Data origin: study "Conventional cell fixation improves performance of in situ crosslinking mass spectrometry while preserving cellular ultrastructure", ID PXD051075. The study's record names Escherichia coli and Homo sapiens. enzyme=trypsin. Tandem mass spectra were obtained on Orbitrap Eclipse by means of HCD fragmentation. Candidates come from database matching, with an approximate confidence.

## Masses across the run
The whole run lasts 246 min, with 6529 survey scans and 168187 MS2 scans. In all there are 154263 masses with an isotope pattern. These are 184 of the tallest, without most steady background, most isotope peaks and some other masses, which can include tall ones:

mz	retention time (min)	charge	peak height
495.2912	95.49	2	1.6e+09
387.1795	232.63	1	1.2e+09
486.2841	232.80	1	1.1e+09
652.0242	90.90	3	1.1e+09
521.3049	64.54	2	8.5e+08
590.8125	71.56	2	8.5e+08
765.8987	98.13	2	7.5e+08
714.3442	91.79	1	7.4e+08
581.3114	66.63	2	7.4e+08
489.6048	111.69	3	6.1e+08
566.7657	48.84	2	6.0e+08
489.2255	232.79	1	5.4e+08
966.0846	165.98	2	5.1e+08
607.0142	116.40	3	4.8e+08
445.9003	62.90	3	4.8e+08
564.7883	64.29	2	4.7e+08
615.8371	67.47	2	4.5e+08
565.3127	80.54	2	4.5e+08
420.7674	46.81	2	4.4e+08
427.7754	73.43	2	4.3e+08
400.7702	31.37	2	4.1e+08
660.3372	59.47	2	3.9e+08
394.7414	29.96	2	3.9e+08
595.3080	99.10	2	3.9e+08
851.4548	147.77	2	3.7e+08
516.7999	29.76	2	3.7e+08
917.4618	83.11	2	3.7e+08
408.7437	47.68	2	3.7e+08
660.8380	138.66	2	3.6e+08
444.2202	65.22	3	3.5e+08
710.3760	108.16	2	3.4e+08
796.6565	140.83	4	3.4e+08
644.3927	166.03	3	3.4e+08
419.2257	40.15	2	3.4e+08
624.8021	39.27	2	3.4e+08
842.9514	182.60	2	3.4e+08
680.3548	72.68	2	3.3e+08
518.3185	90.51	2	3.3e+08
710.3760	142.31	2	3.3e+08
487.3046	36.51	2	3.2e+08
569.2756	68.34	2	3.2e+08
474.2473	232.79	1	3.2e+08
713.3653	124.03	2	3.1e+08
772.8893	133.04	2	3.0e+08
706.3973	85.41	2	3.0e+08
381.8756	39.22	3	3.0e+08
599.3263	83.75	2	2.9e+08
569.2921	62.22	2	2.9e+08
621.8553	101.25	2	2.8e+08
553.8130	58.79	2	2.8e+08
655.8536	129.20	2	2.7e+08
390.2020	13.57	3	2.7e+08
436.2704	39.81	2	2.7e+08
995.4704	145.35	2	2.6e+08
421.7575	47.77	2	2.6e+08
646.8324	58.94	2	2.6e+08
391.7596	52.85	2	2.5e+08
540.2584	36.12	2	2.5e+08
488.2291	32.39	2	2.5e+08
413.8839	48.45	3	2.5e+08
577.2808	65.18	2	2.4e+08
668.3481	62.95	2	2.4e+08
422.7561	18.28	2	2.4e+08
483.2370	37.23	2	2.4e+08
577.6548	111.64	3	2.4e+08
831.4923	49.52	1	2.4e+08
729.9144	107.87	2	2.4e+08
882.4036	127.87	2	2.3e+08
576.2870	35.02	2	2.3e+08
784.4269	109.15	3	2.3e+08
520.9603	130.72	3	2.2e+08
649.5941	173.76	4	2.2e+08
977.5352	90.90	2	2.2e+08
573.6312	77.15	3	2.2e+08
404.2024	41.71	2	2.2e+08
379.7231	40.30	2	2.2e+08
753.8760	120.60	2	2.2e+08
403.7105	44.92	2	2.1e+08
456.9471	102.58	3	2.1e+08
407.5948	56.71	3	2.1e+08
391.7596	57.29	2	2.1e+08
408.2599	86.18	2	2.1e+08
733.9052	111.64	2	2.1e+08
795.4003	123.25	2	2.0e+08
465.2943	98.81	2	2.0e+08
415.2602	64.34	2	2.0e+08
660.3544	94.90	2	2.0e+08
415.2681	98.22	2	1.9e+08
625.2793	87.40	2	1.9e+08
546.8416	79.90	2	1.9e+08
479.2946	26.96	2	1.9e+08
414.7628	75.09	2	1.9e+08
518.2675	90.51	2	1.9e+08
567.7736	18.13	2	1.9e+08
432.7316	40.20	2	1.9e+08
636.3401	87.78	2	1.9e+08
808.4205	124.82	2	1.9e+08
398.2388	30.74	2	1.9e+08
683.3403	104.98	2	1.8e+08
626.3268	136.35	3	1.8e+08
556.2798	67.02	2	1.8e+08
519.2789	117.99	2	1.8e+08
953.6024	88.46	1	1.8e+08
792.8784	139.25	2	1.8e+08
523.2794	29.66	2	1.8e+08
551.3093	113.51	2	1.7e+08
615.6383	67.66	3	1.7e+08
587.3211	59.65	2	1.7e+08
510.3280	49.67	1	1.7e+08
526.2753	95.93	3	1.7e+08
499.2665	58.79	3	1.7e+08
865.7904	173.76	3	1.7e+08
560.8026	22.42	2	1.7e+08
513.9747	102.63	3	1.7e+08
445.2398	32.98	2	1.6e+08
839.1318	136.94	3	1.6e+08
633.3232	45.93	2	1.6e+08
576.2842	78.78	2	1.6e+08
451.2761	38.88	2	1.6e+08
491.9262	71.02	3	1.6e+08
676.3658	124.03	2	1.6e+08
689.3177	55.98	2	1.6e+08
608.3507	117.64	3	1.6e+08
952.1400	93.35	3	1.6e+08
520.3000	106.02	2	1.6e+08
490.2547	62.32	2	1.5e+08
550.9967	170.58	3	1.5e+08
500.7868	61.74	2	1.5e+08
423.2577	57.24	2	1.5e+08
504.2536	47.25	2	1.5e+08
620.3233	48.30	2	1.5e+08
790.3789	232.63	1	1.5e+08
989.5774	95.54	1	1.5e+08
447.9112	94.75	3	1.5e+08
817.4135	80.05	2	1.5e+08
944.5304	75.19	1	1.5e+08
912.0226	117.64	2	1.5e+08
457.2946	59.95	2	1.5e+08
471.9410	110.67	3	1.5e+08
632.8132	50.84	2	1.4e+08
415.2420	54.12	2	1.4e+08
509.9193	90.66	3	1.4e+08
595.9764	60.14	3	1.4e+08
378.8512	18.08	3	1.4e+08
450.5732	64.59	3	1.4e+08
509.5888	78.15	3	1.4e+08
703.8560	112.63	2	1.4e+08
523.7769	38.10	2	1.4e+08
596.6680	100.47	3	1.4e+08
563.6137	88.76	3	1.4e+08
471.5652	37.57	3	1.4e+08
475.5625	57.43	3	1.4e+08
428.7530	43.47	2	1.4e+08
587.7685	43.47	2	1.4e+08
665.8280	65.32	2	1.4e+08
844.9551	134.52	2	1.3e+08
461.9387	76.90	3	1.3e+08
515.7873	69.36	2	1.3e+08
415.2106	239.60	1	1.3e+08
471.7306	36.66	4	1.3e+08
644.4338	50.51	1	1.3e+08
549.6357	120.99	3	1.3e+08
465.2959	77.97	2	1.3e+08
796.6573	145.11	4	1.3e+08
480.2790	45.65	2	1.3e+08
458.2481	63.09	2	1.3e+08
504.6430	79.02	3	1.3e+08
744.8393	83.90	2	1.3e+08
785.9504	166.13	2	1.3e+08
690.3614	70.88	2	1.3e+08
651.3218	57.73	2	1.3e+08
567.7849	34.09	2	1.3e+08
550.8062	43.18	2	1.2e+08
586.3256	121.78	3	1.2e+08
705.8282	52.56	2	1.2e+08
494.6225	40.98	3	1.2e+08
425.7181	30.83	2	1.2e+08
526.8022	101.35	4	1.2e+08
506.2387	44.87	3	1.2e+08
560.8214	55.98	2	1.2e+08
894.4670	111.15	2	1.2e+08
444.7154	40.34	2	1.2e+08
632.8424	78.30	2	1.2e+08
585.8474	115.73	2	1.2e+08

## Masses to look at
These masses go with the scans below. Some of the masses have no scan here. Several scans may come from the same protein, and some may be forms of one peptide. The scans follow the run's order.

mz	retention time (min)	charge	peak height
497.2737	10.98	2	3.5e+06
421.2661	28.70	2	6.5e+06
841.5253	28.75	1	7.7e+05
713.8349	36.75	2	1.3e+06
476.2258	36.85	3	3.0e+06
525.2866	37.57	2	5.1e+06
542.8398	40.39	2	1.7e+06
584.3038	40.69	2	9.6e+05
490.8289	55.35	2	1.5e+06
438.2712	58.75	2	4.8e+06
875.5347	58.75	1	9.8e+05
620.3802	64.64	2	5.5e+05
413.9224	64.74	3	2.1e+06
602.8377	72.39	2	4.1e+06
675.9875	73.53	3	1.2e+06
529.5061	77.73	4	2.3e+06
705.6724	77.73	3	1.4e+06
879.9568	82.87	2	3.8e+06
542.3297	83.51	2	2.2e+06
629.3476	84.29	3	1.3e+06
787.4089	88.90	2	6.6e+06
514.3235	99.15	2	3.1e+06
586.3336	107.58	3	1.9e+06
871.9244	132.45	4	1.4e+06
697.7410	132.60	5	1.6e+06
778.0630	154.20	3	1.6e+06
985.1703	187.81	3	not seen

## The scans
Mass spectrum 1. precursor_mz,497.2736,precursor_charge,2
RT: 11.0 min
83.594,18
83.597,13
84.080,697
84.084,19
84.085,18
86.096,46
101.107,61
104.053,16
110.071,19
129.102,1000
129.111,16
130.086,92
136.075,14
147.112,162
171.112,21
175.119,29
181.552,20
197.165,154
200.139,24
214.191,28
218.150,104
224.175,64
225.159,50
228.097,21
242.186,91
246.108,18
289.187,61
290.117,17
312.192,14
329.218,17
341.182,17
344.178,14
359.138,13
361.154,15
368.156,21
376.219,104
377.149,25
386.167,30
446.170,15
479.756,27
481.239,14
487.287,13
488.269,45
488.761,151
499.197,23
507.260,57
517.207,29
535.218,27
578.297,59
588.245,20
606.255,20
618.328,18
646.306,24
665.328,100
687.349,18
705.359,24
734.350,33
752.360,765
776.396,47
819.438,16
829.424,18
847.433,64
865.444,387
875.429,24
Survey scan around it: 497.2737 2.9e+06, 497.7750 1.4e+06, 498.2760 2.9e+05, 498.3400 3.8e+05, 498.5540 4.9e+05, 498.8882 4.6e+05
Peak assignments:
m/z 147.112: y1
m/z 218.150: y2
m/z 289.187: y3
m/z 376.219: y4
m/z 507.260: y5
m/z 578.297: y6
m/z 665.328: y7
m/z 752.360: y8
m/z 865.444: y9
m/z 242.186: b2
m/z 329.218: b3
m/z 487.287: b5
m/z 618.328: b6
m/z 705.359: b7
m/z 776.396: b8
m/z 847.433: b9
m/z 129.102: y1-18
m/z 130.086: y1-17
m/z 200.139: y2-18
m/z 734.350: y8-18
m/z 224.175: b2-18
m/z 225.159: b2-17
m/z 312.192: b3-17
m/z 687.349: b7-18
m/z 344.178: b7-18^2
m/z 829.424: b9-18
m/z 101.107: a1
m/z 214.191: a2
m/z 819.438: a9
m/z 488.269: prec-18^2
m/z 488.761: prec-17^2
m/z 228.097: internal-SSA-18
m/z 246.108: internal-SSA
m/z 290.117: internal-SAM
m/z 361.154: internal-AMSA
m/z 377.149: internal-SSAM
m/z 84.080: K-17 immonium
m/z 86.096: L/I immonium
m/z 104.053: M immonium
Call: KLSSAMSAAK (99%)

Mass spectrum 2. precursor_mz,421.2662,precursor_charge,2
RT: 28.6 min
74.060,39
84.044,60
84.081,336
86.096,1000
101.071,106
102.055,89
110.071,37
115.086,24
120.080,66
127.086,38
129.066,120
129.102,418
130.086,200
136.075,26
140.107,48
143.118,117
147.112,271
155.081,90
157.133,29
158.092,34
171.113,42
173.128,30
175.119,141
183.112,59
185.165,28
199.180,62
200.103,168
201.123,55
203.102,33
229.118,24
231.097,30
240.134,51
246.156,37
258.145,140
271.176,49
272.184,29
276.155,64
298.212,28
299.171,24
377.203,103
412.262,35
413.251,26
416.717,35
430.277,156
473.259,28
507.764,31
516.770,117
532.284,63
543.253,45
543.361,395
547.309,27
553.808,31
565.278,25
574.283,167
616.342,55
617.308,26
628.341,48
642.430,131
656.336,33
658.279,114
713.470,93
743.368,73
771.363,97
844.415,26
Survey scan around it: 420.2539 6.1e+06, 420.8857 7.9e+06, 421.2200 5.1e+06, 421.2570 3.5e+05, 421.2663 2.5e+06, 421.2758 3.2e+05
Peak assignments:
m/z 175.119: y1
m/z 246.156: y2
m/z 430.277: y3
m/z 543.361: y4
m/z 272.184: y4^2
m/z 642.430: y5
m/z 713.470: y6
m/z 129.066: b2
m/z 200.103: b3
m/z 299.171: b4
m/z 158.092: y1-17
m/z 413.251: y3-17
m/z 101.071: a2
m/z 271.176: a4
m/z 143.118: internal-AV-28
m/z 171.113: internal-AV
m/z 298.212: internal-IK[+56.0262]
m/z 86.096: L/I immonium
Call: GAAVIK[+56.0262]AR (90%)

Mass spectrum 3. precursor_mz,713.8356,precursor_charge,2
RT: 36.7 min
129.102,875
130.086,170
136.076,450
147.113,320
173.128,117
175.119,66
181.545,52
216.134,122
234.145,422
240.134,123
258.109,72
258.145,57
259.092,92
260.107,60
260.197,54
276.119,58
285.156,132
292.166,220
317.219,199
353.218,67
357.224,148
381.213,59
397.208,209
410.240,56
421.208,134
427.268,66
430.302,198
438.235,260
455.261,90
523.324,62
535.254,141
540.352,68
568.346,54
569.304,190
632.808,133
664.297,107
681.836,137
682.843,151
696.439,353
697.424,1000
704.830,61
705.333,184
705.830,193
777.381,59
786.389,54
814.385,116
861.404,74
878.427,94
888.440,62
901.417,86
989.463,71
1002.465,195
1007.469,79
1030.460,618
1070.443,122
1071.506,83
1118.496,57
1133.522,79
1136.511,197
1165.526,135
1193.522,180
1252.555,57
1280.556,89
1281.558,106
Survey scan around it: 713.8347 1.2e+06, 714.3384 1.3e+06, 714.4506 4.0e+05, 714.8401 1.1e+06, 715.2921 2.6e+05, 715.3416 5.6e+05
Peak assignments:
m/z 147.113: y1
m/z 234.145: y2
m/z 397.208: y3
m/z 1070.443: y9
m/z 357.224: b3
m/z 569.304: b5
m/z 814.385: b7
m/z 901.417: b8
m/z 1030.460: b9
m/z 1193.522: b10
m/z 1280.556: b11
m/z 129.102: y1-18
m/z 130.086: y1-17
m/z 216.134: y2-18
m/z 173.128: a2
m/z 786.389: a7
m/z 1002.465: a9
m/z 1165.526: a10
m/z 1252.555: a11
m/z 704.830: prec-18^2
m/z 136.076: Y immonium
m/z 1281.558: b11+i
Call: SIRPDNMSEYSK (99%)

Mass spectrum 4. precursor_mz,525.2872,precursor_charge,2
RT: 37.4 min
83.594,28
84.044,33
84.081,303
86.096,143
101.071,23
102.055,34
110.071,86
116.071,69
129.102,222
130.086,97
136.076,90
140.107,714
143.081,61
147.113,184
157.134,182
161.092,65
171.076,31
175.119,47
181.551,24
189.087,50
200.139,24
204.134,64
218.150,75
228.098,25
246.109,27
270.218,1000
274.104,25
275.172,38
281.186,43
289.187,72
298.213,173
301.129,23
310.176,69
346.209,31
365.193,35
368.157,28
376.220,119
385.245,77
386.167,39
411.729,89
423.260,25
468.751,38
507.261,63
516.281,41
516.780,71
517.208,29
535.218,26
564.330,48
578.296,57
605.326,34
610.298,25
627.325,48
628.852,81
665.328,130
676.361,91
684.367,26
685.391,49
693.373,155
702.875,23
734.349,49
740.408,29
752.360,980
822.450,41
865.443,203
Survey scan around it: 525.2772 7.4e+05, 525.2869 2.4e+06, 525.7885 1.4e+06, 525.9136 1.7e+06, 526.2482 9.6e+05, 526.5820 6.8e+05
Relative to scan 1, the neutral mass is about 56.03 Da heavier. Shared peaks include scan 1's y2, y3, y4, y5, y6, y7, y8 and y9. Shifted by that mass: that scan's b2 to 298.213, b3 to 385.245.
Peak assignments:
m/z 147.113: y1
m/z 218.150: y2
m/z 289.187: y3
m/z 376.220: y4
m/z 507.261: y5
m/z 578.296: y6
m/z 665.328: y7
m/z 752.360: y8
m/z 865.443: y9
m/z 298.213: b2
m/z 385.245: b3
m/z 129.102: y1-18
m/z 130.086: y1-17
m/z 200.139: y2-18
m/z 734.349: y8-18
m/z 281.186: b2-17
m/z 157.134: a1
m/z 270.218: a2
m/z 516.281: prec-18^2
m/z 143.081: internal-AA
m/z 228.098: internal-SSA-18
m/z 246.109: internal-SSA
m/z 84.081: K-17 immonium
m/z 86.096: L/I immonium
Call: K[+56.0262]LSSAMSAAK (90%)

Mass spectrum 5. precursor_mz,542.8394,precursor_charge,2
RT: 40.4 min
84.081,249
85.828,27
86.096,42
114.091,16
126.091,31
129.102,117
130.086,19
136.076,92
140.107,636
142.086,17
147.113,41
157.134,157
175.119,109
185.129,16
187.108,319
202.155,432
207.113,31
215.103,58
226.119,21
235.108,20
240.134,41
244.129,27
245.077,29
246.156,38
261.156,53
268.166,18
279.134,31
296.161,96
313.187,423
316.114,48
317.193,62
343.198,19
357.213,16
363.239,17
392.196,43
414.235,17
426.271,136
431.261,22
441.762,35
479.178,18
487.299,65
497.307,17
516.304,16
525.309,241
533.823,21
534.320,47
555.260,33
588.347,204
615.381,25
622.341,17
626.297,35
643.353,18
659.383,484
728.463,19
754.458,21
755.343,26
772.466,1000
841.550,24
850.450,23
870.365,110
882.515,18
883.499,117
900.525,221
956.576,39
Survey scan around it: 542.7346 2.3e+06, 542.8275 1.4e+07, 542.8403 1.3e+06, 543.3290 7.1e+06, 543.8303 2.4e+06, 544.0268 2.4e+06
Peak assignments:
m/z 147.113: y1
m/z 431.261: y4
m/z 615.381: y5
m/z 728.463: y6
m/z 841.550: y7
m/z 956.576: y8
m/z 244.129: b2
m/z 357.213: b3
m/z 129.102: y1-18
m/z 130.086: y1-17
m/z 343.198: y3-17
m/z 414.235: y4-17
m/z 226.119: b2-18
m/z 84.081: K-17 immonium
m/z 86.096: L/I immonium
Call: KDLLK[+56.0262]ANVK (40%)

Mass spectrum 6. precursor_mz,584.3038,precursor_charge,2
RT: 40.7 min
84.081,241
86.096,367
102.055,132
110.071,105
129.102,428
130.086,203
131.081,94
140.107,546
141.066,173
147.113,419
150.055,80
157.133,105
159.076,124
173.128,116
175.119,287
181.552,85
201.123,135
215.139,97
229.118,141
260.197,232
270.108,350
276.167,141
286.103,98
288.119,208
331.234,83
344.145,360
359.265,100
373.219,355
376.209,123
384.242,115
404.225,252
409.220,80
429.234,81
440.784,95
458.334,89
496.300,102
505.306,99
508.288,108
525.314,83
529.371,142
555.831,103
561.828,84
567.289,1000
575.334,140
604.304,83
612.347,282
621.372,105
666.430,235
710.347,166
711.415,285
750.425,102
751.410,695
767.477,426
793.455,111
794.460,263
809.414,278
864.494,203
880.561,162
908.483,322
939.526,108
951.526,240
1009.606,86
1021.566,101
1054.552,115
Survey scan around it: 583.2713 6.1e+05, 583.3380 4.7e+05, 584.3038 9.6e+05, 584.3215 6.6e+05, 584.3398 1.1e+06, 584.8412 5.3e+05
Peak assignments:
m/z 175.119: y1
m/z 276.167: y2
m/z 404.225: y3
m/z 567.289: y4
m/z 751.410: y5
m/z 376.209: y5^2
m/z 864.494: y6
m/z 951.526: y7
m/z 286.103: b3-18
m/z 102.055: a1
m/z 86.096: L/I immonium
Call: ESSLK[+56.0262]YQTR (90%)

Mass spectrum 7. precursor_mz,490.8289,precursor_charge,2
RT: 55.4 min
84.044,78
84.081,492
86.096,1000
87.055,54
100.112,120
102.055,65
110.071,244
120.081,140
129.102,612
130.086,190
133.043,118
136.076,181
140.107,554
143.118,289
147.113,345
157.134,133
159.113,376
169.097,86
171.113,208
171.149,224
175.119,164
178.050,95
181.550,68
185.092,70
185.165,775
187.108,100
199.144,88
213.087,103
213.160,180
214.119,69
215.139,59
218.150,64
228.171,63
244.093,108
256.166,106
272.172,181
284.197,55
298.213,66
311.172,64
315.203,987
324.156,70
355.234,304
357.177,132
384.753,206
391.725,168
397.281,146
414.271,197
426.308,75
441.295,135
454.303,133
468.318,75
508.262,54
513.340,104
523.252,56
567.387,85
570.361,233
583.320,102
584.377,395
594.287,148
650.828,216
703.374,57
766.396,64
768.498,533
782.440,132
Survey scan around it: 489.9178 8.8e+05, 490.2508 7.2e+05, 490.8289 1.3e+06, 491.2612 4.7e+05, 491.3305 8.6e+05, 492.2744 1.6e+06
Peak assignments:
m/z 147.113: y1
m/z 218.150: y2
m/z 315.203: y3
m/z 414.271: y4
m/z 513.340: y5
m/z 584.377: y6
m/z 768.498: y7
m/z 384.753: y7^2
m/z 441.295: y8^2
m/z 213.160: b2
m/z 397.281: b3
m/z 468.318: b4
m/z 567.387: b5
m/z 284.197: b5^2
m/z 129.102: y1-18
m/z 130.086: y1-17
m/z 185.165: a2
m/z 143.118: internal-AV-28
m/z 169.097: internal-PA
m/z 171.113: internal-AV
m/z 171.149: internal-VV-28
m/z 199.144: internal-VV
m/z 228.171: internal-K[+56.0262]A-28
m/z 256.166: internal-K[+56.0262]A
m/z 298.213: internal-IK[+56.0262]
m/z 355.234: internal-K[+56.0262]AV
m/z 454.303: internal-K[+56.0262]AVV
m/z 84.081: K-17 immonium
m/z 86.096: L/I immonium
Call: VIK[+56.0262]AVVPAK (90%)

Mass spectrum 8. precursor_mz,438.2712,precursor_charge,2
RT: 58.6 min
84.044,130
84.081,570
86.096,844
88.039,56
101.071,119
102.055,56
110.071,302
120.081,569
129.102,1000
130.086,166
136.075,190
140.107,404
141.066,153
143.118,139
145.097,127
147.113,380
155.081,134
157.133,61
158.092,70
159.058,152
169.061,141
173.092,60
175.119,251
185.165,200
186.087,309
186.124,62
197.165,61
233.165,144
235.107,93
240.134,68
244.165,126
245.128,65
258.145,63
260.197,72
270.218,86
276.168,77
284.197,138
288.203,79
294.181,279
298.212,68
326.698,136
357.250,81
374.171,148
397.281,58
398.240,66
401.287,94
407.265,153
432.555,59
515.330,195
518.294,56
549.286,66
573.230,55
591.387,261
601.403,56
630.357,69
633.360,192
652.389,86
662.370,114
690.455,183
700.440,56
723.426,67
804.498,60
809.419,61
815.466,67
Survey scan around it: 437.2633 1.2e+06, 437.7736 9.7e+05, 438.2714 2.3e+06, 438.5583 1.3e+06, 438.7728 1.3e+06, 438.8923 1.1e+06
Peak assignments:
m/z 147.113: y1
m/z 294.181: y2
m/z 407.265: y3
m/z 591.387: y4
m/z 690.455: y5
m/z 804.498: y6
m/z 186.087: b2
m/z 129.102: y1-18
m/z 130.086: y1-17
m/z 276.168: y2-18
m/z 169.061: b2-17
m/z 158.092: a2
m/z 397.281: internal-VK[+56.0262]I
m/z 398.240: internal-NVK[+56.0262]
m/z 84.081: K-17 immonium
m/z 86.096: L/I immonium
m/z 120.081: F immonium
Call: ANVK[+56.0262]IFK (90%)

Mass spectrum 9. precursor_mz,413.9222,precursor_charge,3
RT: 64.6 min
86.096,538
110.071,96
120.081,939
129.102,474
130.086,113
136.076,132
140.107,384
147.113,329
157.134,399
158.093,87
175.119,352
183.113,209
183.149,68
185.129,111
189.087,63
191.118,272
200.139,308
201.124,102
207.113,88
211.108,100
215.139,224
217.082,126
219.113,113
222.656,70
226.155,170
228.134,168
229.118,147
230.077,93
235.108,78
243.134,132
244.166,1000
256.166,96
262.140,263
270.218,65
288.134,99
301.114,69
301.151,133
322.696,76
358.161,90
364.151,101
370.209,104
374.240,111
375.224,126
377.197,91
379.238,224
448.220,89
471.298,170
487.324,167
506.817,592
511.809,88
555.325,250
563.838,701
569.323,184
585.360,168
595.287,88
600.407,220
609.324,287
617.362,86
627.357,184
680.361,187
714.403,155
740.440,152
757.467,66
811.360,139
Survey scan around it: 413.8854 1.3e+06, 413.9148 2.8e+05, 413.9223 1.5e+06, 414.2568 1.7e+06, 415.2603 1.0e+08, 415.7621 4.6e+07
Peak assignments:
m/z 175.119: y1
m/z 222.656: y3^2
m/z 322.696: y5^2
m/z 757.467: y6
m/z 379.238: y6^2
m/z 471.298: y7^2
m/z 506.817: y8^2
m/z 563.838: y9^2
m/z 228.134: b2
m/z 158.093: y1-17
m/z 627.357: y5-17
m/z 740.440: y6-17
m/z 211.108: b2-17
m/z 200.139: a2
m/z 370.209: internal-NAK[+56.0262]
m/z 86.096: L/I immonium
Call: LNAK[+56.0262]LAELRR (90%)

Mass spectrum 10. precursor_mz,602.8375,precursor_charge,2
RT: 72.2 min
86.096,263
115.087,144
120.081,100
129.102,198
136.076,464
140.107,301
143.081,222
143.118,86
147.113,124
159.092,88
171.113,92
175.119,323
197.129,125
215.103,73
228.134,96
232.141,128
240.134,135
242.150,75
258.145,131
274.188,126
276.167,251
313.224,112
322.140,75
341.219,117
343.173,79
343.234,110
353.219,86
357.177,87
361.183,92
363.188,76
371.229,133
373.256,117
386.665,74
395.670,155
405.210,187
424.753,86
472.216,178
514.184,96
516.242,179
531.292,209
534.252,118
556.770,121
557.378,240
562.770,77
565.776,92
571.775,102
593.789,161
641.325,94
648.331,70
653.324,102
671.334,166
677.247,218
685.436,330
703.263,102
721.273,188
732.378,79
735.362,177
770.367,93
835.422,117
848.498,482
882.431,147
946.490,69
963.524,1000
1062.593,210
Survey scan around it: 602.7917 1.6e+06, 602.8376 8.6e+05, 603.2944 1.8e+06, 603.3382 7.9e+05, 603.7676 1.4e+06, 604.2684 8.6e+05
Peak assignments:
m/z 175.119: y1
m/z 274.188: y2
m/z 373.256: y3
m/z 557.378: y4
m/z 685.436: y5
m/z 848.498: y6
m/z 424.753: y6^2
m/z 963.524: y7
m/z 1062.593: y8
m/z 143.081: b2
m/z 242.150: b3
m/z 357.177: b4
m/z 115.087: a2
m/z 136.076: Y immonium
Call: AAVDYQK[+56.0262]VVR (90%)

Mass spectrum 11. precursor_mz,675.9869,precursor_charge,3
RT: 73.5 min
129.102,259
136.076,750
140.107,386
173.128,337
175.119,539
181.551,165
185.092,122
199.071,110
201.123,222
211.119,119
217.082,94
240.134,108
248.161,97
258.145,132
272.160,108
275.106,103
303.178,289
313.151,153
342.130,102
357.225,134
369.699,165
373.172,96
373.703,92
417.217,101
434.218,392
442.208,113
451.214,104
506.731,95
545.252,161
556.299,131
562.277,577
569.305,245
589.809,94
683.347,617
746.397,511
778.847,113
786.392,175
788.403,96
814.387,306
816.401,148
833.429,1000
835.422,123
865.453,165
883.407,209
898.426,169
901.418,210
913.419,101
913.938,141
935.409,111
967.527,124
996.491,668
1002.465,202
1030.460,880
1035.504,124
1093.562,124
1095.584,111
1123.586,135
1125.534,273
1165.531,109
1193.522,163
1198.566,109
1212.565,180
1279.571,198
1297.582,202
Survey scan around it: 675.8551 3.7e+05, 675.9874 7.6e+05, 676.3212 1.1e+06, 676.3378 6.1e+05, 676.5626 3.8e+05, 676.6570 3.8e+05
Against scan 3, this peptide measures about 599.28 Da heavier. Shared peaks include that scan's b3, b5, b7, b8, b9 and b10. Moved by the same mass: that scan's y1 to 746.397 (y5 here), y2 to 833.429 (y6 here), y3 to 996.491 (y7 here).
Peak assignments:
m/z 175.119: y1
m/z 303.178: y2
m/z 434.218: y3
m/z 562.277: y4
m/z 746.397: y5
m/z 373.703: y5^2
m/z 833.429: y6
m/z 417.217: y6^2
m/z 996.491: y7
m/z 1125.534: y8
m/z 1212.565: y9
m/z 913.419: y14^2
m/z 201.123: b2
m/z 357.225: b3
m/z 569.305: b5
m/z 683.347: b6
m/z 814.387: b7
m/z 901.418: b8
m/z 451.214: b8^2
m/z 1030.460: b9
m/z 1193.522: b10
m/z 545.252: y4-17
m/z 816.401: y6-17
m/z 883.407: b8-18
m/z 442.208: b8-18^2
m/z 506.731: b9-18^2
m/z 173.128: a2
m/z 786.392: a7
m/z 1002.465: a9
m/z 1165.531: a10
m/z 199.071: internal-SE-18
m/z 217.082: internal-SE
m/z 272.160: internal-SK[+56.0262]
m/z 136.076: Y immonium
Call: SIRPDNMSEYSK[+56.0262]QMQR (90%)

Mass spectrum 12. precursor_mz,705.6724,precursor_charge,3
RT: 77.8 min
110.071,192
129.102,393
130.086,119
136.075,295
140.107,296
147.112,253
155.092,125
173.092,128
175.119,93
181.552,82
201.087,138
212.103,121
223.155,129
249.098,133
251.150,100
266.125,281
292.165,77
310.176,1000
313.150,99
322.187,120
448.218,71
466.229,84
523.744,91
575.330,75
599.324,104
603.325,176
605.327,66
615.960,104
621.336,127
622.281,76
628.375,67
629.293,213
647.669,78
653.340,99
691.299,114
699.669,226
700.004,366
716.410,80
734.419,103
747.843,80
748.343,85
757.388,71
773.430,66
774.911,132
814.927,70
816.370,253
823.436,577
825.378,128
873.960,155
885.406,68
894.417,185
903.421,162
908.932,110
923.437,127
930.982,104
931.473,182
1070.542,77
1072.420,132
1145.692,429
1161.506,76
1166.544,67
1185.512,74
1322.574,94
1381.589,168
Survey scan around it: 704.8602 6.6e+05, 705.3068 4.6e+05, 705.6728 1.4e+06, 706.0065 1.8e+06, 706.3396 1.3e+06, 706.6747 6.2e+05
Peak assignments:
m/z 147.112: y1
m/z 310.176: y2
m/z 629.293: y5
m/z 757.388: y6
m/z 466.229: y8^2
m/z 523.744: y9^2
m/z 1161.506: y10
m/z 1381.589: y12
m/z 691.299: y12^2
m/z 747.843: y13^2
m/z 816.370: y14^2
m/z 201.087: b2
m/z 621.336: b5
m/z 734.419: b6
m/z 903.421: b16^2
m/z 129.102: y1-18
m/z 130.086: y1-17
m/z 292.165: y2-18
m/z 603.325: b5-18
m/z 716.410: b6-18
m/z 773.430: b7-18
m/z 1166.544: b10-18
m/z 894.417: b16-18^2
m/z 173.092: a2
m/z 699.669: prec-18^3
m/z 700.004: prec-17^3
m/z 223.155: internal-HI-28
m/z 251.150: internal-HI
m/z 322.187: internal-K[+56.0262]H
m/z 448.218: internal-KGFD
m/z 110.071: H immonium
m/z 136.075: Y immonium
m/z 748.343: y13^2+i
Call: EAVK[+56.0262]HIGYDDSSKGFDYK (90%)

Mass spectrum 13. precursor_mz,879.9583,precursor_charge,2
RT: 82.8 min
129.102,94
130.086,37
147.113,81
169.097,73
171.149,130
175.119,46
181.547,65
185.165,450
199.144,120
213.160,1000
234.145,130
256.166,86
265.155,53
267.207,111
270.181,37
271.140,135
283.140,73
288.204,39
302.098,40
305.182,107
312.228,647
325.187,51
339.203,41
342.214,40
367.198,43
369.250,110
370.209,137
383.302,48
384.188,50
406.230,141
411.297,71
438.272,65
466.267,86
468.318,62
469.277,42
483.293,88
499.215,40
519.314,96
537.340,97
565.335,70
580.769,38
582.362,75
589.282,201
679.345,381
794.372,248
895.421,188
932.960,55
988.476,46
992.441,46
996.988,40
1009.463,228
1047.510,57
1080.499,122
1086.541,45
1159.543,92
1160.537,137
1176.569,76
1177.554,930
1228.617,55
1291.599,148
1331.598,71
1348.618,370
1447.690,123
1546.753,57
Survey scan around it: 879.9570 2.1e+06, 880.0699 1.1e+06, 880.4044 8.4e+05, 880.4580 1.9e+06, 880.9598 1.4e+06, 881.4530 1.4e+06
Peak assignments:
m/z 147.113: y1
m/z 234.145: y2
m/z 305.182: y3
m/z 406.230: y4
m/z 519.314: y5
m/z 679.345: y6
m/z 794.372: y7
m/z 895.421: y8
m/z 1009.463: y9
m/z 1080.499: y10
m/z 1177.554: y11
m/z 589.282: y11^2
m/z 1291.599: y12
m/z 1348.618: y13
m/z 1447.690: y14
m/z 1546.753: y15
m/z 213.160: b2
m/z 312.228: b3
m/z 411.297: b4
m/z 468.318: b5
m/z 582.362: b6
m/z 129.102: y1-18
m/z 130.086: y1-17
m/z 992.441: y9-17
m/z 1159.543: y11-18
m/z 1160.537: y11-17
m/z 580.769: y11-17^2
m/z 1331.598: y13-17
m/z 565.335: b6-17
m/z 185.165: a2
m/z 383.302: a4
m/z 169.097: internal-PA
m/z 171.149: internal-VV-28
m/z 199.144: internal-VV
m/z 256.166: internal-VVG
m/z 271.140: internal-VGN
m/z 283.140: internal-NPA
m/z 369.250: internal-IVVG
m/z 370.209: internal-VVGN
m/z 384.188: internal-PANT
m/z 499.215: internal-PANTN[+0.9840]
Call: VIVVGNPANTN[+0.9840]C[+57.0215]LTASK (99%)

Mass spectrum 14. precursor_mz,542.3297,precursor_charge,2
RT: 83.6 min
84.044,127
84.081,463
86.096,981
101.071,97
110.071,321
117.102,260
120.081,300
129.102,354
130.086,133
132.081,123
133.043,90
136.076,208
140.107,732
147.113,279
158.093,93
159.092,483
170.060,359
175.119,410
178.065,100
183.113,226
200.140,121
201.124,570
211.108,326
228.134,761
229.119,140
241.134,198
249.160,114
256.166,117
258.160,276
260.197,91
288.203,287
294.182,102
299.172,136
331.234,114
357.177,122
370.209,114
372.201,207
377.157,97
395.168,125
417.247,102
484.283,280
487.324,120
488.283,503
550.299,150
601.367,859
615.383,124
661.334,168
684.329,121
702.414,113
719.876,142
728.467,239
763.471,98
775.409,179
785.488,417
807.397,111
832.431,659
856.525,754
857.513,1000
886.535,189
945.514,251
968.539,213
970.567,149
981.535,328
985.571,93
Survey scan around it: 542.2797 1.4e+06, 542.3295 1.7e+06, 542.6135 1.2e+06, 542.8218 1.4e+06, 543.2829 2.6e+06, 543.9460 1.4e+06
Relative to scan 9, the neutral mass is about 156.10 Da lighter. Recurring here: that scan's b2 and y1. Moved by the same mass: that scan's y6 to 601.367 (y5 here).
Peak assignments:
m/z 175.119: y1
m/z 288.203: y2
m/z 417.247: y3
m/z 488.283: y4
m/z 601.367: y5
m/z 785.488: y6
m/z 856.525: y7
m/z 970.567: y8
m/z 228.134: b2
m/z 299.172: b3
m/z 158.093: y1-17
m/z 211.108: b2-17
m/z 200.140: a2
m/z 370.209: internal-NAK[+56.0262]
m/z 84.044: E-18 immonium
m/z 86.096: L/I immonium
Call: LNAK[+56.0262]LAELR (90%)

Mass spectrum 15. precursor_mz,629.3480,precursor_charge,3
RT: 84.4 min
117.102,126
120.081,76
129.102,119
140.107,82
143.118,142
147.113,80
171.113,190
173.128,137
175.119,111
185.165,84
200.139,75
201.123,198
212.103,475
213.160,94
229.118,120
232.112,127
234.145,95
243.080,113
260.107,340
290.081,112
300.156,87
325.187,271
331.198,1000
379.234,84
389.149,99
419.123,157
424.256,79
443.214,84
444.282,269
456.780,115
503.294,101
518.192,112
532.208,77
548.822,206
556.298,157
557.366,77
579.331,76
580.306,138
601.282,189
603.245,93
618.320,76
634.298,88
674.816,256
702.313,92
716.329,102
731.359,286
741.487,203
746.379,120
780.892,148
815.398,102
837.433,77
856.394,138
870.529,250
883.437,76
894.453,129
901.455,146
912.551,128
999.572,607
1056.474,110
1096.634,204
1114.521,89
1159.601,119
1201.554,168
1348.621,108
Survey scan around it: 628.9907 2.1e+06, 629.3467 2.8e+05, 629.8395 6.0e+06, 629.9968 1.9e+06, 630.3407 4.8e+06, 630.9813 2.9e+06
Peak assignments:
m/z 147.113: y1
m/z 912.551: y7
m/z 456.780: y7^2
m/z 1096.634: y9
m/z 548.822: y9^2
m/z 171.113: b2
m/z 129.102: y1-18
m/z 143.118: a2
Call: VAVEYLDPSPEVQK[+56.0262]KK (25%) / VAVEYLDPSPEVQKK[+56.0262]K (10%)

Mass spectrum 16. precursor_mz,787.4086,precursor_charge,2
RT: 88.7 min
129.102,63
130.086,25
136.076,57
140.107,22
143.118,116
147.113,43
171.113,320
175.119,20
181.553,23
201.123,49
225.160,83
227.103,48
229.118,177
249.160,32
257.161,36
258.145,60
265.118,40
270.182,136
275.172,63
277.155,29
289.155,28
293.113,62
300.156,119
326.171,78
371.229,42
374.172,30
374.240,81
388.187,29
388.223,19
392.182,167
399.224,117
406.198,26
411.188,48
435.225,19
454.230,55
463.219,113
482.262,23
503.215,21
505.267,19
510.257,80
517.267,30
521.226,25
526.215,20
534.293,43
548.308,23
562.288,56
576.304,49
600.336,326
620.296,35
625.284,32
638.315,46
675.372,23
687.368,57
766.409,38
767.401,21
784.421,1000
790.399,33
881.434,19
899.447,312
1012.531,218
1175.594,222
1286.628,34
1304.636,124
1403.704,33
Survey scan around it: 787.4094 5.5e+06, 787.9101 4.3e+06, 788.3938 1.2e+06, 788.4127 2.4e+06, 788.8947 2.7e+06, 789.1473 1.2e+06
Peak assignments:
m/z 147.113: y1
m/z 275.172: y2
m/z 374.240: y3
m/z 600.336: y5
m/z 687.368: y6
m/z 784.421: y7
m/z 899.447: y8
m/z 1012.531: y9
m/z 1175.594: y10
m/z 1304.636: y11
m/z 1403.704: y12
m/z 171.113: b2
m/z 270.182: b3
m/z 399.224: b4
m/z 562.288: b5
m/z 675.372: b6
m/z 790.399: b7
m/z 129.102: y1-18
m/z 130.086: y1-17
m/z 257.161: y2-18
m/z 258.145: y2-17
m/z 766.409: y7-18
m/z 767.401: y7-17
m/z 881.434: y8-18
m/z 1286.628: y11-18
m/z 143.118: a2
m/z 371.229: a4
m/z 534.293: a5
m/z 201.123: internal-VE-28
m/z 227.103: internal-PE
m/z 229.118: internal-VE
m/z 249.160: internal-YL-28
m/z 265.118: internal-EY-28
m/z 277.155: internal-YL
m/z 293.113: internal-EY
m/z 300.156: internal-AVE
m/z 326.171: internal-LDP
m/z 374.172: internal-VEY-18
m/z 388.187: internal-EYL-18
m/z 392.182: internal-VEY
m/z 406.198: internal-EYL
m/z 411.188: internal-PSPE
m/z 454.230: internal-PEVQ
m/z 463.219: internal-AVEY
m/z 505.267: internal-VEYL
m/z 510.257: internal-PSPEV
m/z 521.226: internal-EYLD
m/z 638.315: internal-PSPEVQ
m/z 136.076: Y immonium
Call: VAVEYLDPSPEVQK (99%)

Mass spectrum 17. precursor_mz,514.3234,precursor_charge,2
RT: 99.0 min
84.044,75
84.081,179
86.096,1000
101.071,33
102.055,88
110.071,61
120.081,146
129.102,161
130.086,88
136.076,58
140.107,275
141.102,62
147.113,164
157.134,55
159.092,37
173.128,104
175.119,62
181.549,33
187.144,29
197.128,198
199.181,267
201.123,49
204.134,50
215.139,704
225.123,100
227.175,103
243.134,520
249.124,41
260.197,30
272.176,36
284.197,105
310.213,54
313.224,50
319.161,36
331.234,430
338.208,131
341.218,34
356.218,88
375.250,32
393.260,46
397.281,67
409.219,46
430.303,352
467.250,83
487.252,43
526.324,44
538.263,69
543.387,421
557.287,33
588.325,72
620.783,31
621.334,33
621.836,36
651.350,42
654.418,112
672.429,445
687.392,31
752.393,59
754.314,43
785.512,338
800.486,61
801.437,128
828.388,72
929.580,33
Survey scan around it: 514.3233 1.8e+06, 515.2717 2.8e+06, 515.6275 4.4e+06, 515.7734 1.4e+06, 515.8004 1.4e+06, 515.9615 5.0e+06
Peak assignments:
m/z 147.113: y1
m/z 331.234: y2
m/z 430.303: y3
m/z 543.387: y4
m/z 672.429: y5
m/z 785.512: y6
m/z 393.260: y6^2
m/z 243.134: b2
m/z 356.218: b3
m/z 129.102: y1-18
m/z 130.086: y1-17
m/z 313.224: y2-18
m/z 654.418: y5-18
m/z 225.123: b2-18
m/z 338.208: b3-18
m/z 467.250: b4-18
m/z 102.055: a1
m/z 215.139: a2
m/z 199.181: internal-LL-28
m/z 227.175: internal-LL
m/z 284.197: internal-VK[+56.0262]
m/z 397.281: internal-IVK[+56.0262]
m/z 526.324: internal-EIVK[+56.0262]
m/z 84.044: E-18 immonium
m/z 84.081: K-17 immonium
m/z 86.096: L/I immonium
Call: ELLEIVK[+56.0262]K (90%)

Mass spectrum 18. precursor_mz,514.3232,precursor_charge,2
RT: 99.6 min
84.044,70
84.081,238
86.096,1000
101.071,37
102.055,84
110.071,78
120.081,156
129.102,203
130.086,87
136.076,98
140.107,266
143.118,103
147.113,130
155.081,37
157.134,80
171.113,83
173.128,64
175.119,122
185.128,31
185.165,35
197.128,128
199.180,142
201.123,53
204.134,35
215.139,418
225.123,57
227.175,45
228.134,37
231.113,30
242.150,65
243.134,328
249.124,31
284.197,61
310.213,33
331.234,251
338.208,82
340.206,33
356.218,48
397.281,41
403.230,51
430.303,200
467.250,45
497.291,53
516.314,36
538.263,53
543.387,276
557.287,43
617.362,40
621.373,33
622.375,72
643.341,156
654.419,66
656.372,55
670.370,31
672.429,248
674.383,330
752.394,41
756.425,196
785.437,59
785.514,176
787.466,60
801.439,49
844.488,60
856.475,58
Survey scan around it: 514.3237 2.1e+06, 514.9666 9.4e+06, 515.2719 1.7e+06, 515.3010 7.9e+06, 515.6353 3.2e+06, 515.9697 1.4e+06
The same precursor as scan 17. The peaks in common include that scan's b2, b3, y1, y2, y3, y4, y5 and y6.
Peak assignments:
m/z 147.113: y1
m/z 331.234: y2
m/z 430.303: y3
m/z 543.387: y4
m/z 672.429: y5
m/z 785.514: y6
m/z 243.134: b2
m/z 356.218: b3
m/z 129.102: y1-18
m/z 130.086: y1-17
m/z 654.419: y5-18
m/z 225.123: b2-18
m/z 338.208: b3-18
m/z 467.250: b4-18
m/z 102.055: a1
m/z 215.139: a2
m/z 199.180: internal-LL-28
m/z 227.175: internal-LL
m/z 284.197: internal-VK[+56.0262]
m/z 397.281: internal-IVK[+56.0262]
m/z 84.044: E-18 immonium
m/z 84.081: K-17 immonium
m/z 86.096: L/I immonium
Call: ELLEIVK[+56.0262]K (90%)

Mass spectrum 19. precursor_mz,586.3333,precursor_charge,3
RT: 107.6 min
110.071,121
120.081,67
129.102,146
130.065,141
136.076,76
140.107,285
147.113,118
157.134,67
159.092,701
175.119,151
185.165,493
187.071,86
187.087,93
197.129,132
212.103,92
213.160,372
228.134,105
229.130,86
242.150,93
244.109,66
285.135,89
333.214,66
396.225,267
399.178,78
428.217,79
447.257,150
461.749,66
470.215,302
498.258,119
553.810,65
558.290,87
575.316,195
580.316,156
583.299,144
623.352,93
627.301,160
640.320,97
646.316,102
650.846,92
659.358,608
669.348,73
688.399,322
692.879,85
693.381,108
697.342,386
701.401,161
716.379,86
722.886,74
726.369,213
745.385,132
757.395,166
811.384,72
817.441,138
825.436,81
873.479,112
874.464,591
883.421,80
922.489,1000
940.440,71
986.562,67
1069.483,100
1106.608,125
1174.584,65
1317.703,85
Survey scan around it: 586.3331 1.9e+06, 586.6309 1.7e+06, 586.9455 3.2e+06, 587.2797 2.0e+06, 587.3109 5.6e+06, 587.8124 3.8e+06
Peak assignments:
m/z 175.119: y1
m/z 498.258: y3
m/z 627.301: y4
m/z 726.369: y5
m/z 825.436: y6
m/z 922.489: y7
m/z 461.749: y7^2
m/z 1106.608: y8
m/z 553.810: y8^2
m/z 1317.703: y10
m/z 659.358: y10^2
m/z 716.379: y11^2
m/z 213.160: b2
m/z 650.846: y10-17^2
m/z 185.165: a2
m/z 197.129: internal-PV
m/z 212.103: internal-NP
m/z 228.134: internal-LN
m/z 396.225: internal-PNK[+56.0262]
m/z 110.071: H immonium
m/z 159.092: W immonium
Call: IVLNPNK[+56.0262]PVVEWHR (90%)

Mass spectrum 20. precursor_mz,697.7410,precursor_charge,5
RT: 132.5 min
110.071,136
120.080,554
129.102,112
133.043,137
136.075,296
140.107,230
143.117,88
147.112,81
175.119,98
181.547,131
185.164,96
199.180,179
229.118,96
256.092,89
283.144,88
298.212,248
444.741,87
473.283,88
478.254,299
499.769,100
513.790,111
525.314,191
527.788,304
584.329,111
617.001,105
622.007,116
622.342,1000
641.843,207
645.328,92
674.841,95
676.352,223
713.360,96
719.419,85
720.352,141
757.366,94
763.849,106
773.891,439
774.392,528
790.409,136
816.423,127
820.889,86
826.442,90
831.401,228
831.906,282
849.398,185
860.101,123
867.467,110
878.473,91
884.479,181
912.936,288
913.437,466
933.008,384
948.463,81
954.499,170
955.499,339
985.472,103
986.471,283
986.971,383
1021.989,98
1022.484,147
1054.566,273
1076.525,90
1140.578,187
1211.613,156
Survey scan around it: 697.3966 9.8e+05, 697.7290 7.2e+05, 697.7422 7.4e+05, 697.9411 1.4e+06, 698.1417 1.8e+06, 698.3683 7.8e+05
Peak assignments:
m/z 147.112: y1
m/z 525.314: y4
m/z 867.467: y8
m/z 954.499: y9
m/z 1140.578: y10
m/z 1211.613: y11
m/z 674.841: y12^2
m/z 773.891: y14^2
m/z 831.401: y15^2
m/z 912.936: y16^2
m/z 986.471: y17^2
m/z 1021.989: y18^2
m/z 298.212: b2
m/z 955.499: b8
m/z 478.254: b8^2
m/z 1054.566: b9
m/z 527.788: b9^2
m/z 584.329: b10^2
m/z 641.843: b11^2
m/z 129.102: y1-18
m/z 229.118: internal-LD
m/z 110.071: H immonium
m/z 120.080: F immonium
m/z 133.043: C(cam) immonium
m/z 136.075: Y immonium
m/z 774.392: y14^2+i
m/z 831.906: y15^2+i
m/z 913.437: y16^2+i
m/z 986.971: y17^2+i
m/z 1022.484: y18^2+i
Call: LK[+56.0262]YQHTGAVLDC[+57.0215]AFYDPTHAWSGGLDHQLK (85%)

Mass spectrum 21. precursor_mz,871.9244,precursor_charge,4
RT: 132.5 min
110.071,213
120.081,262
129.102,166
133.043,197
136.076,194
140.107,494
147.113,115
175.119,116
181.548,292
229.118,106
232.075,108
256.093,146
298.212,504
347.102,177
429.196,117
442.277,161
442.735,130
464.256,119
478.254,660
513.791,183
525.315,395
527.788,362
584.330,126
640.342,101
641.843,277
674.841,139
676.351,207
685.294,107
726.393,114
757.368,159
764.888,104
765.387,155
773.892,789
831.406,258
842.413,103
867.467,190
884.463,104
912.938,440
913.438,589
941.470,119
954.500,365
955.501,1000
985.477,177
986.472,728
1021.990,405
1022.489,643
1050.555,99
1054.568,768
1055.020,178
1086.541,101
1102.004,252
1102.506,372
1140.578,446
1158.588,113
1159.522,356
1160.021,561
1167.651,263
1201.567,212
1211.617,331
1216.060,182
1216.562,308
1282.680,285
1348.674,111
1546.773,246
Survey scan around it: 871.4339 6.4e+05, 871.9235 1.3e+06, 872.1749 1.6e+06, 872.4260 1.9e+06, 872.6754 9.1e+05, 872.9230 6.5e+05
The same neutral mass as scan 20, at another charge and at about the same time. Recurring here: that scan's y10, y11, y12^2, y14^2, y15^2, y16^2, y17^2 and y18^2.
Peak assignments:
m/z 147.113: y1
m/z 525.315: y4
m/z 640.342: y5
m/z 867.467: y8
m/z 954.500: y9
m/z 1140.578: y10
m/z 1211.617: y11
m/z 1348.674: y12
m/z 674.841: y12^2
m/z 1546.773: y14
m/z 773.892: y14^2
m/z 831.406: y15^2
m/z 912.938: y16^2
m/z 986.472: y17^2
m/z 1021.990: y18^2
m/z 1102.004: y19^2
m/z 1159.522: y20^2
m/z 1216.060: y21^2
m/z 298.212: b2
m/z 726.393: b5
m/z 884.463: b7
m/z 442.735: b7^2
m/z 955.501: b8
m/z 478.254: b8^2
m/z 1054.568: b9
m/z 527.788: b9^2
m/z 1167.651: b10
m/z 584.330: b10^2
m/z 1282.680: b11
m/z 641.843: b11^2
m/z 129.102: y1-18
m/z 764.888: y14-18^2
m/z 229.118: internal-LD
m/z 232.075: internal-C[+57.0215]A
m/z 347.102: internal-DC[+57.0215]A
m/z 110.071: H immonium
m/z 120.081: F immonium
m/z 133.043: C(cam) immonium
m/z 136.076: Y immonium
m/z 765.387: y14-18^2+i
m/z 913.438: y16^2+i
m/z 1022.489: y18^2+i
m/z 1102.506: y19^2+i
m/z 1160.021: y20^2+i
m/z 1216.562: y21^2+i
Call: LK[+56.0262]YQHTGAVLDC[+57.0215]AFYDPTHAWSGGLDHQLK (85%)

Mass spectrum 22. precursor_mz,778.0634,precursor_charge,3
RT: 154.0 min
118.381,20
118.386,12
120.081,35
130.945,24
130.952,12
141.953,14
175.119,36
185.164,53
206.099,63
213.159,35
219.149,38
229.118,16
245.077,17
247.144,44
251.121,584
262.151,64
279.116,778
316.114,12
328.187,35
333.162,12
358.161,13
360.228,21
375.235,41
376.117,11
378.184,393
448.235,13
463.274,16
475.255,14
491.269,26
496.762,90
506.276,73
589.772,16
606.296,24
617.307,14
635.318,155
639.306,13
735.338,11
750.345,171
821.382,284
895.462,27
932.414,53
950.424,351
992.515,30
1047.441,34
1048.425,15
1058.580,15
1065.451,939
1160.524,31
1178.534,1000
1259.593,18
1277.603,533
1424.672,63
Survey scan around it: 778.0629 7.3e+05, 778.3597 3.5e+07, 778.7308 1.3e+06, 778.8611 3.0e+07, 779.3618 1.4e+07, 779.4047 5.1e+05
Peak assignments:
m/z 175.119: y1
m/z 895.462: y9
m/z 448.235: y9^2
m/z 992.515: y10
m/z 496.762: y10^2
Call: SLWSSLC[+57.0215]LGPAPAPPGPVSPEGR (60%)
Likely interfering peptide: MFVLDEADEMLSR (2+, m/z 778.36): y2 262.151, b2 279.116, y3 375.235, b3 378.184, b4 491.269, y4 506.276, b5 606.296, y5 635.318, b6 735.338, y6 750.345, y7 821.382, y8 950.424, y9 1065.451, y10 1178.534, y11 1277.603, y12 1424.672

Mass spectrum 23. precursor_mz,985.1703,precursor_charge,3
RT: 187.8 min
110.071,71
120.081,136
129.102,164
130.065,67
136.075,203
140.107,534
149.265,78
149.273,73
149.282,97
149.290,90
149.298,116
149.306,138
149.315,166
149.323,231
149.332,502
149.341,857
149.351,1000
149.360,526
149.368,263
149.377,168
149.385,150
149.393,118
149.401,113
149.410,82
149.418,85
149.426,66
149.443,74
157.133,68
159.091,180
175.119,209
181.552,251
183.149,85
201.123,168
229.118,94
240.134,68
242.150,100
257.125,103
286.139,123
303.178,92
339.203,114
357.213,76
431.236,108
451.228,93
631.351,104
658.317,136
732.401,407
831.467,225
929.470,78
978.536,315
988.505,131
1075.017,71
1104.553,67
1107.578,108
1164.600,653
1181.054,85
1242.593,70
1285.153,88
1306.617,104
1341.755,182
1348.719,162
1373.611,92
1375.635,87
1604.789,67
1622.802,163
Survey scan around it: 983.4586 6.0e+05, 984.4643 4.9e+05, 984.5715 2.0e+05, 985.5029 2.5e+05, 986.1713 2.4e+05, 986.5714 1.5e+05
Peak assignments:
m/z 175.119: y1
m/z 303.178: y2
m/z 431.236: y3
m/z 631.351: y5
m/z 732.401: y6
m/z 831.467: y7
m/z 978.536: y8
m/z 1107.578: y9
m/z 1164.600: y10
m/z 1348.719: y11
m/z 1285.153: y21^2
m/z 229.118: b2
m/z 286.139: b3
m/z 1104.553: b10
m/z 1306.617: b12
m/z 201.123: a2
m/z 357.213: internal-LKD
m/z 120.081: F immonium
m/z 136.075: Y immonium
m/z 159.091: W immonium
Call: EVGVYEALKDDSWLK[+56.0262]GEFVTTVQQR (90%)

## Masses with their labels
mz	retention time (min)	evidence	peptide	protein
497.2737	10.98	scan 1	KLSSAMSAAK	MDH1
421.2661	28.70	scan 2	GAAVIK[+56.0262]AR	MDH1
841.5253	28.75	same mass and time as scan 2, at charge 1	GAAVIK[+56.0262]AR	MDH1
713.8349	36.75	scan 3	SIRPDNMSEYSK	HDAC2 (or a close relative)
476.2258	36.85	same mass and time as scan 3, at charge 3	SIRPDNMSEYSK	HDAC2 (or a close relative)
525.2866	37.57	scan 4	K[+56.0262]LSSAMSAAK	MDH1
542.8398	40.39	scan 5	KDLLK[+56.0262]ANVK (only a guess)	MDH1, if the peptide is right
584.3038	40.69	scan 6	ESSLK[+56.0262]YQTR	BUB3
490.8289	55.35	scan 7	VIK[+56.0262]AVVPAK	MAT2A
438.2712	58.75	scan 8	ANVK[+56.0262]IFK	MDH1
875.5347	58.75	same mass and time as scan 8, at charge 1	ANVK[+56.0262]IFK	MDH1
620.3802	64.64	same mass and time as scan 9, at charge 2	LNAK[+56.0262]LAELRR	MAT2A
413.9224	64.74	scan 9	LNAK[+56.0262]LAELRR	MAT2A
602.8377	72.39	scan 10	AAVDYQK[+56.0262]VVR	MAT2A
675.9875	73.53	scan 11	SIRPDNMSEYSK[+56.0262]QMQR	HDAC2 (or a close relative)
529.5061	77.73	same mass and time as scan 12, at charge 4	EAVK[+56.0262]HIGYDDSSKGFDYK	MAT2A
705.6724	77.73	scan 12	EAVK[+56.0262]HIGYDDSSKGFDYK	MAT2A
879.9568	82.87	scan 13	VIVVGNPANTN[+0.9840]C[+57.0215]LTASK	MDH1
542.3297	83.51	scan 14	LNAK[+56.0262]LAELR	MAT2A
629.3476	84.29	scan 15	VAVEYLDPSPEVQK[+56.0262]KK (only a guess)	BUB3, if the peptide is right
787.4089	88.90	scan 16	VAVEYLDPSPEVQK	BUB3
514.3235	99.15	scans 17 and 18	ELLEIVK[+56.0262]K	MAT2A
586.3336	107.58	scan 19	IVLNPNK[+56.0262]PVVEWHR	ADPGK
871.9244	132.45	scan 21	LK[+56.0262]YQHTGAVLDC[+57.0215]AFYDPTHAWSGGLDHQLK	BUB3
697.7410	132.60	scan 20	LK[+56.0262]YQHTGAVLDC[+57.0215]AFYDPTHAWSGGLDHQLK	BUB3
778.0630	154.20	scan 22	SLWSSLC[+57.0215]LGPAPAPPGPVSPEGR (uncertain)	ADPGK, if the peptide is right
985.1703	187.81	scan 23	EVGVYEALKDDSWLK[+56.0262]GEFVTTVQQR	MDH1

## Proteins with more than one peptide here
- Scans 1, 2, 4, 8, 13 and 23: 5 peptides of Malate dehydrogenase, cytoplasmic (MDH1, P40925). These scans cover residues 104-110, 126-142 and 206-248 of its 334 residues. Scan 5 may belong here too.
- Scans 3 and 11: 2 peptides of Histone deacetylase 2 (HDAC2, Q92769). These scans cover residues 79-94 of its 488 residues. Each could also come from a close relative.
- Scans 6, 16, 20 and 21: 3 peptides of Mitotic checkpoint protein BUB3 (BUB3, O43684). These scans cover residues 51-80, 175-183 and 203-216 of its 328 residues. Scan 15 may belong here too.
- Scans 7, 9, 10, 12, 14, 17 and 18: 6 peptides of S-adenosylmethionine synthase isoform type-2 (MAT2A, P31153). These scans cover residues 75-102, 160-169, 226-234 and 344-351 of its 395 residues.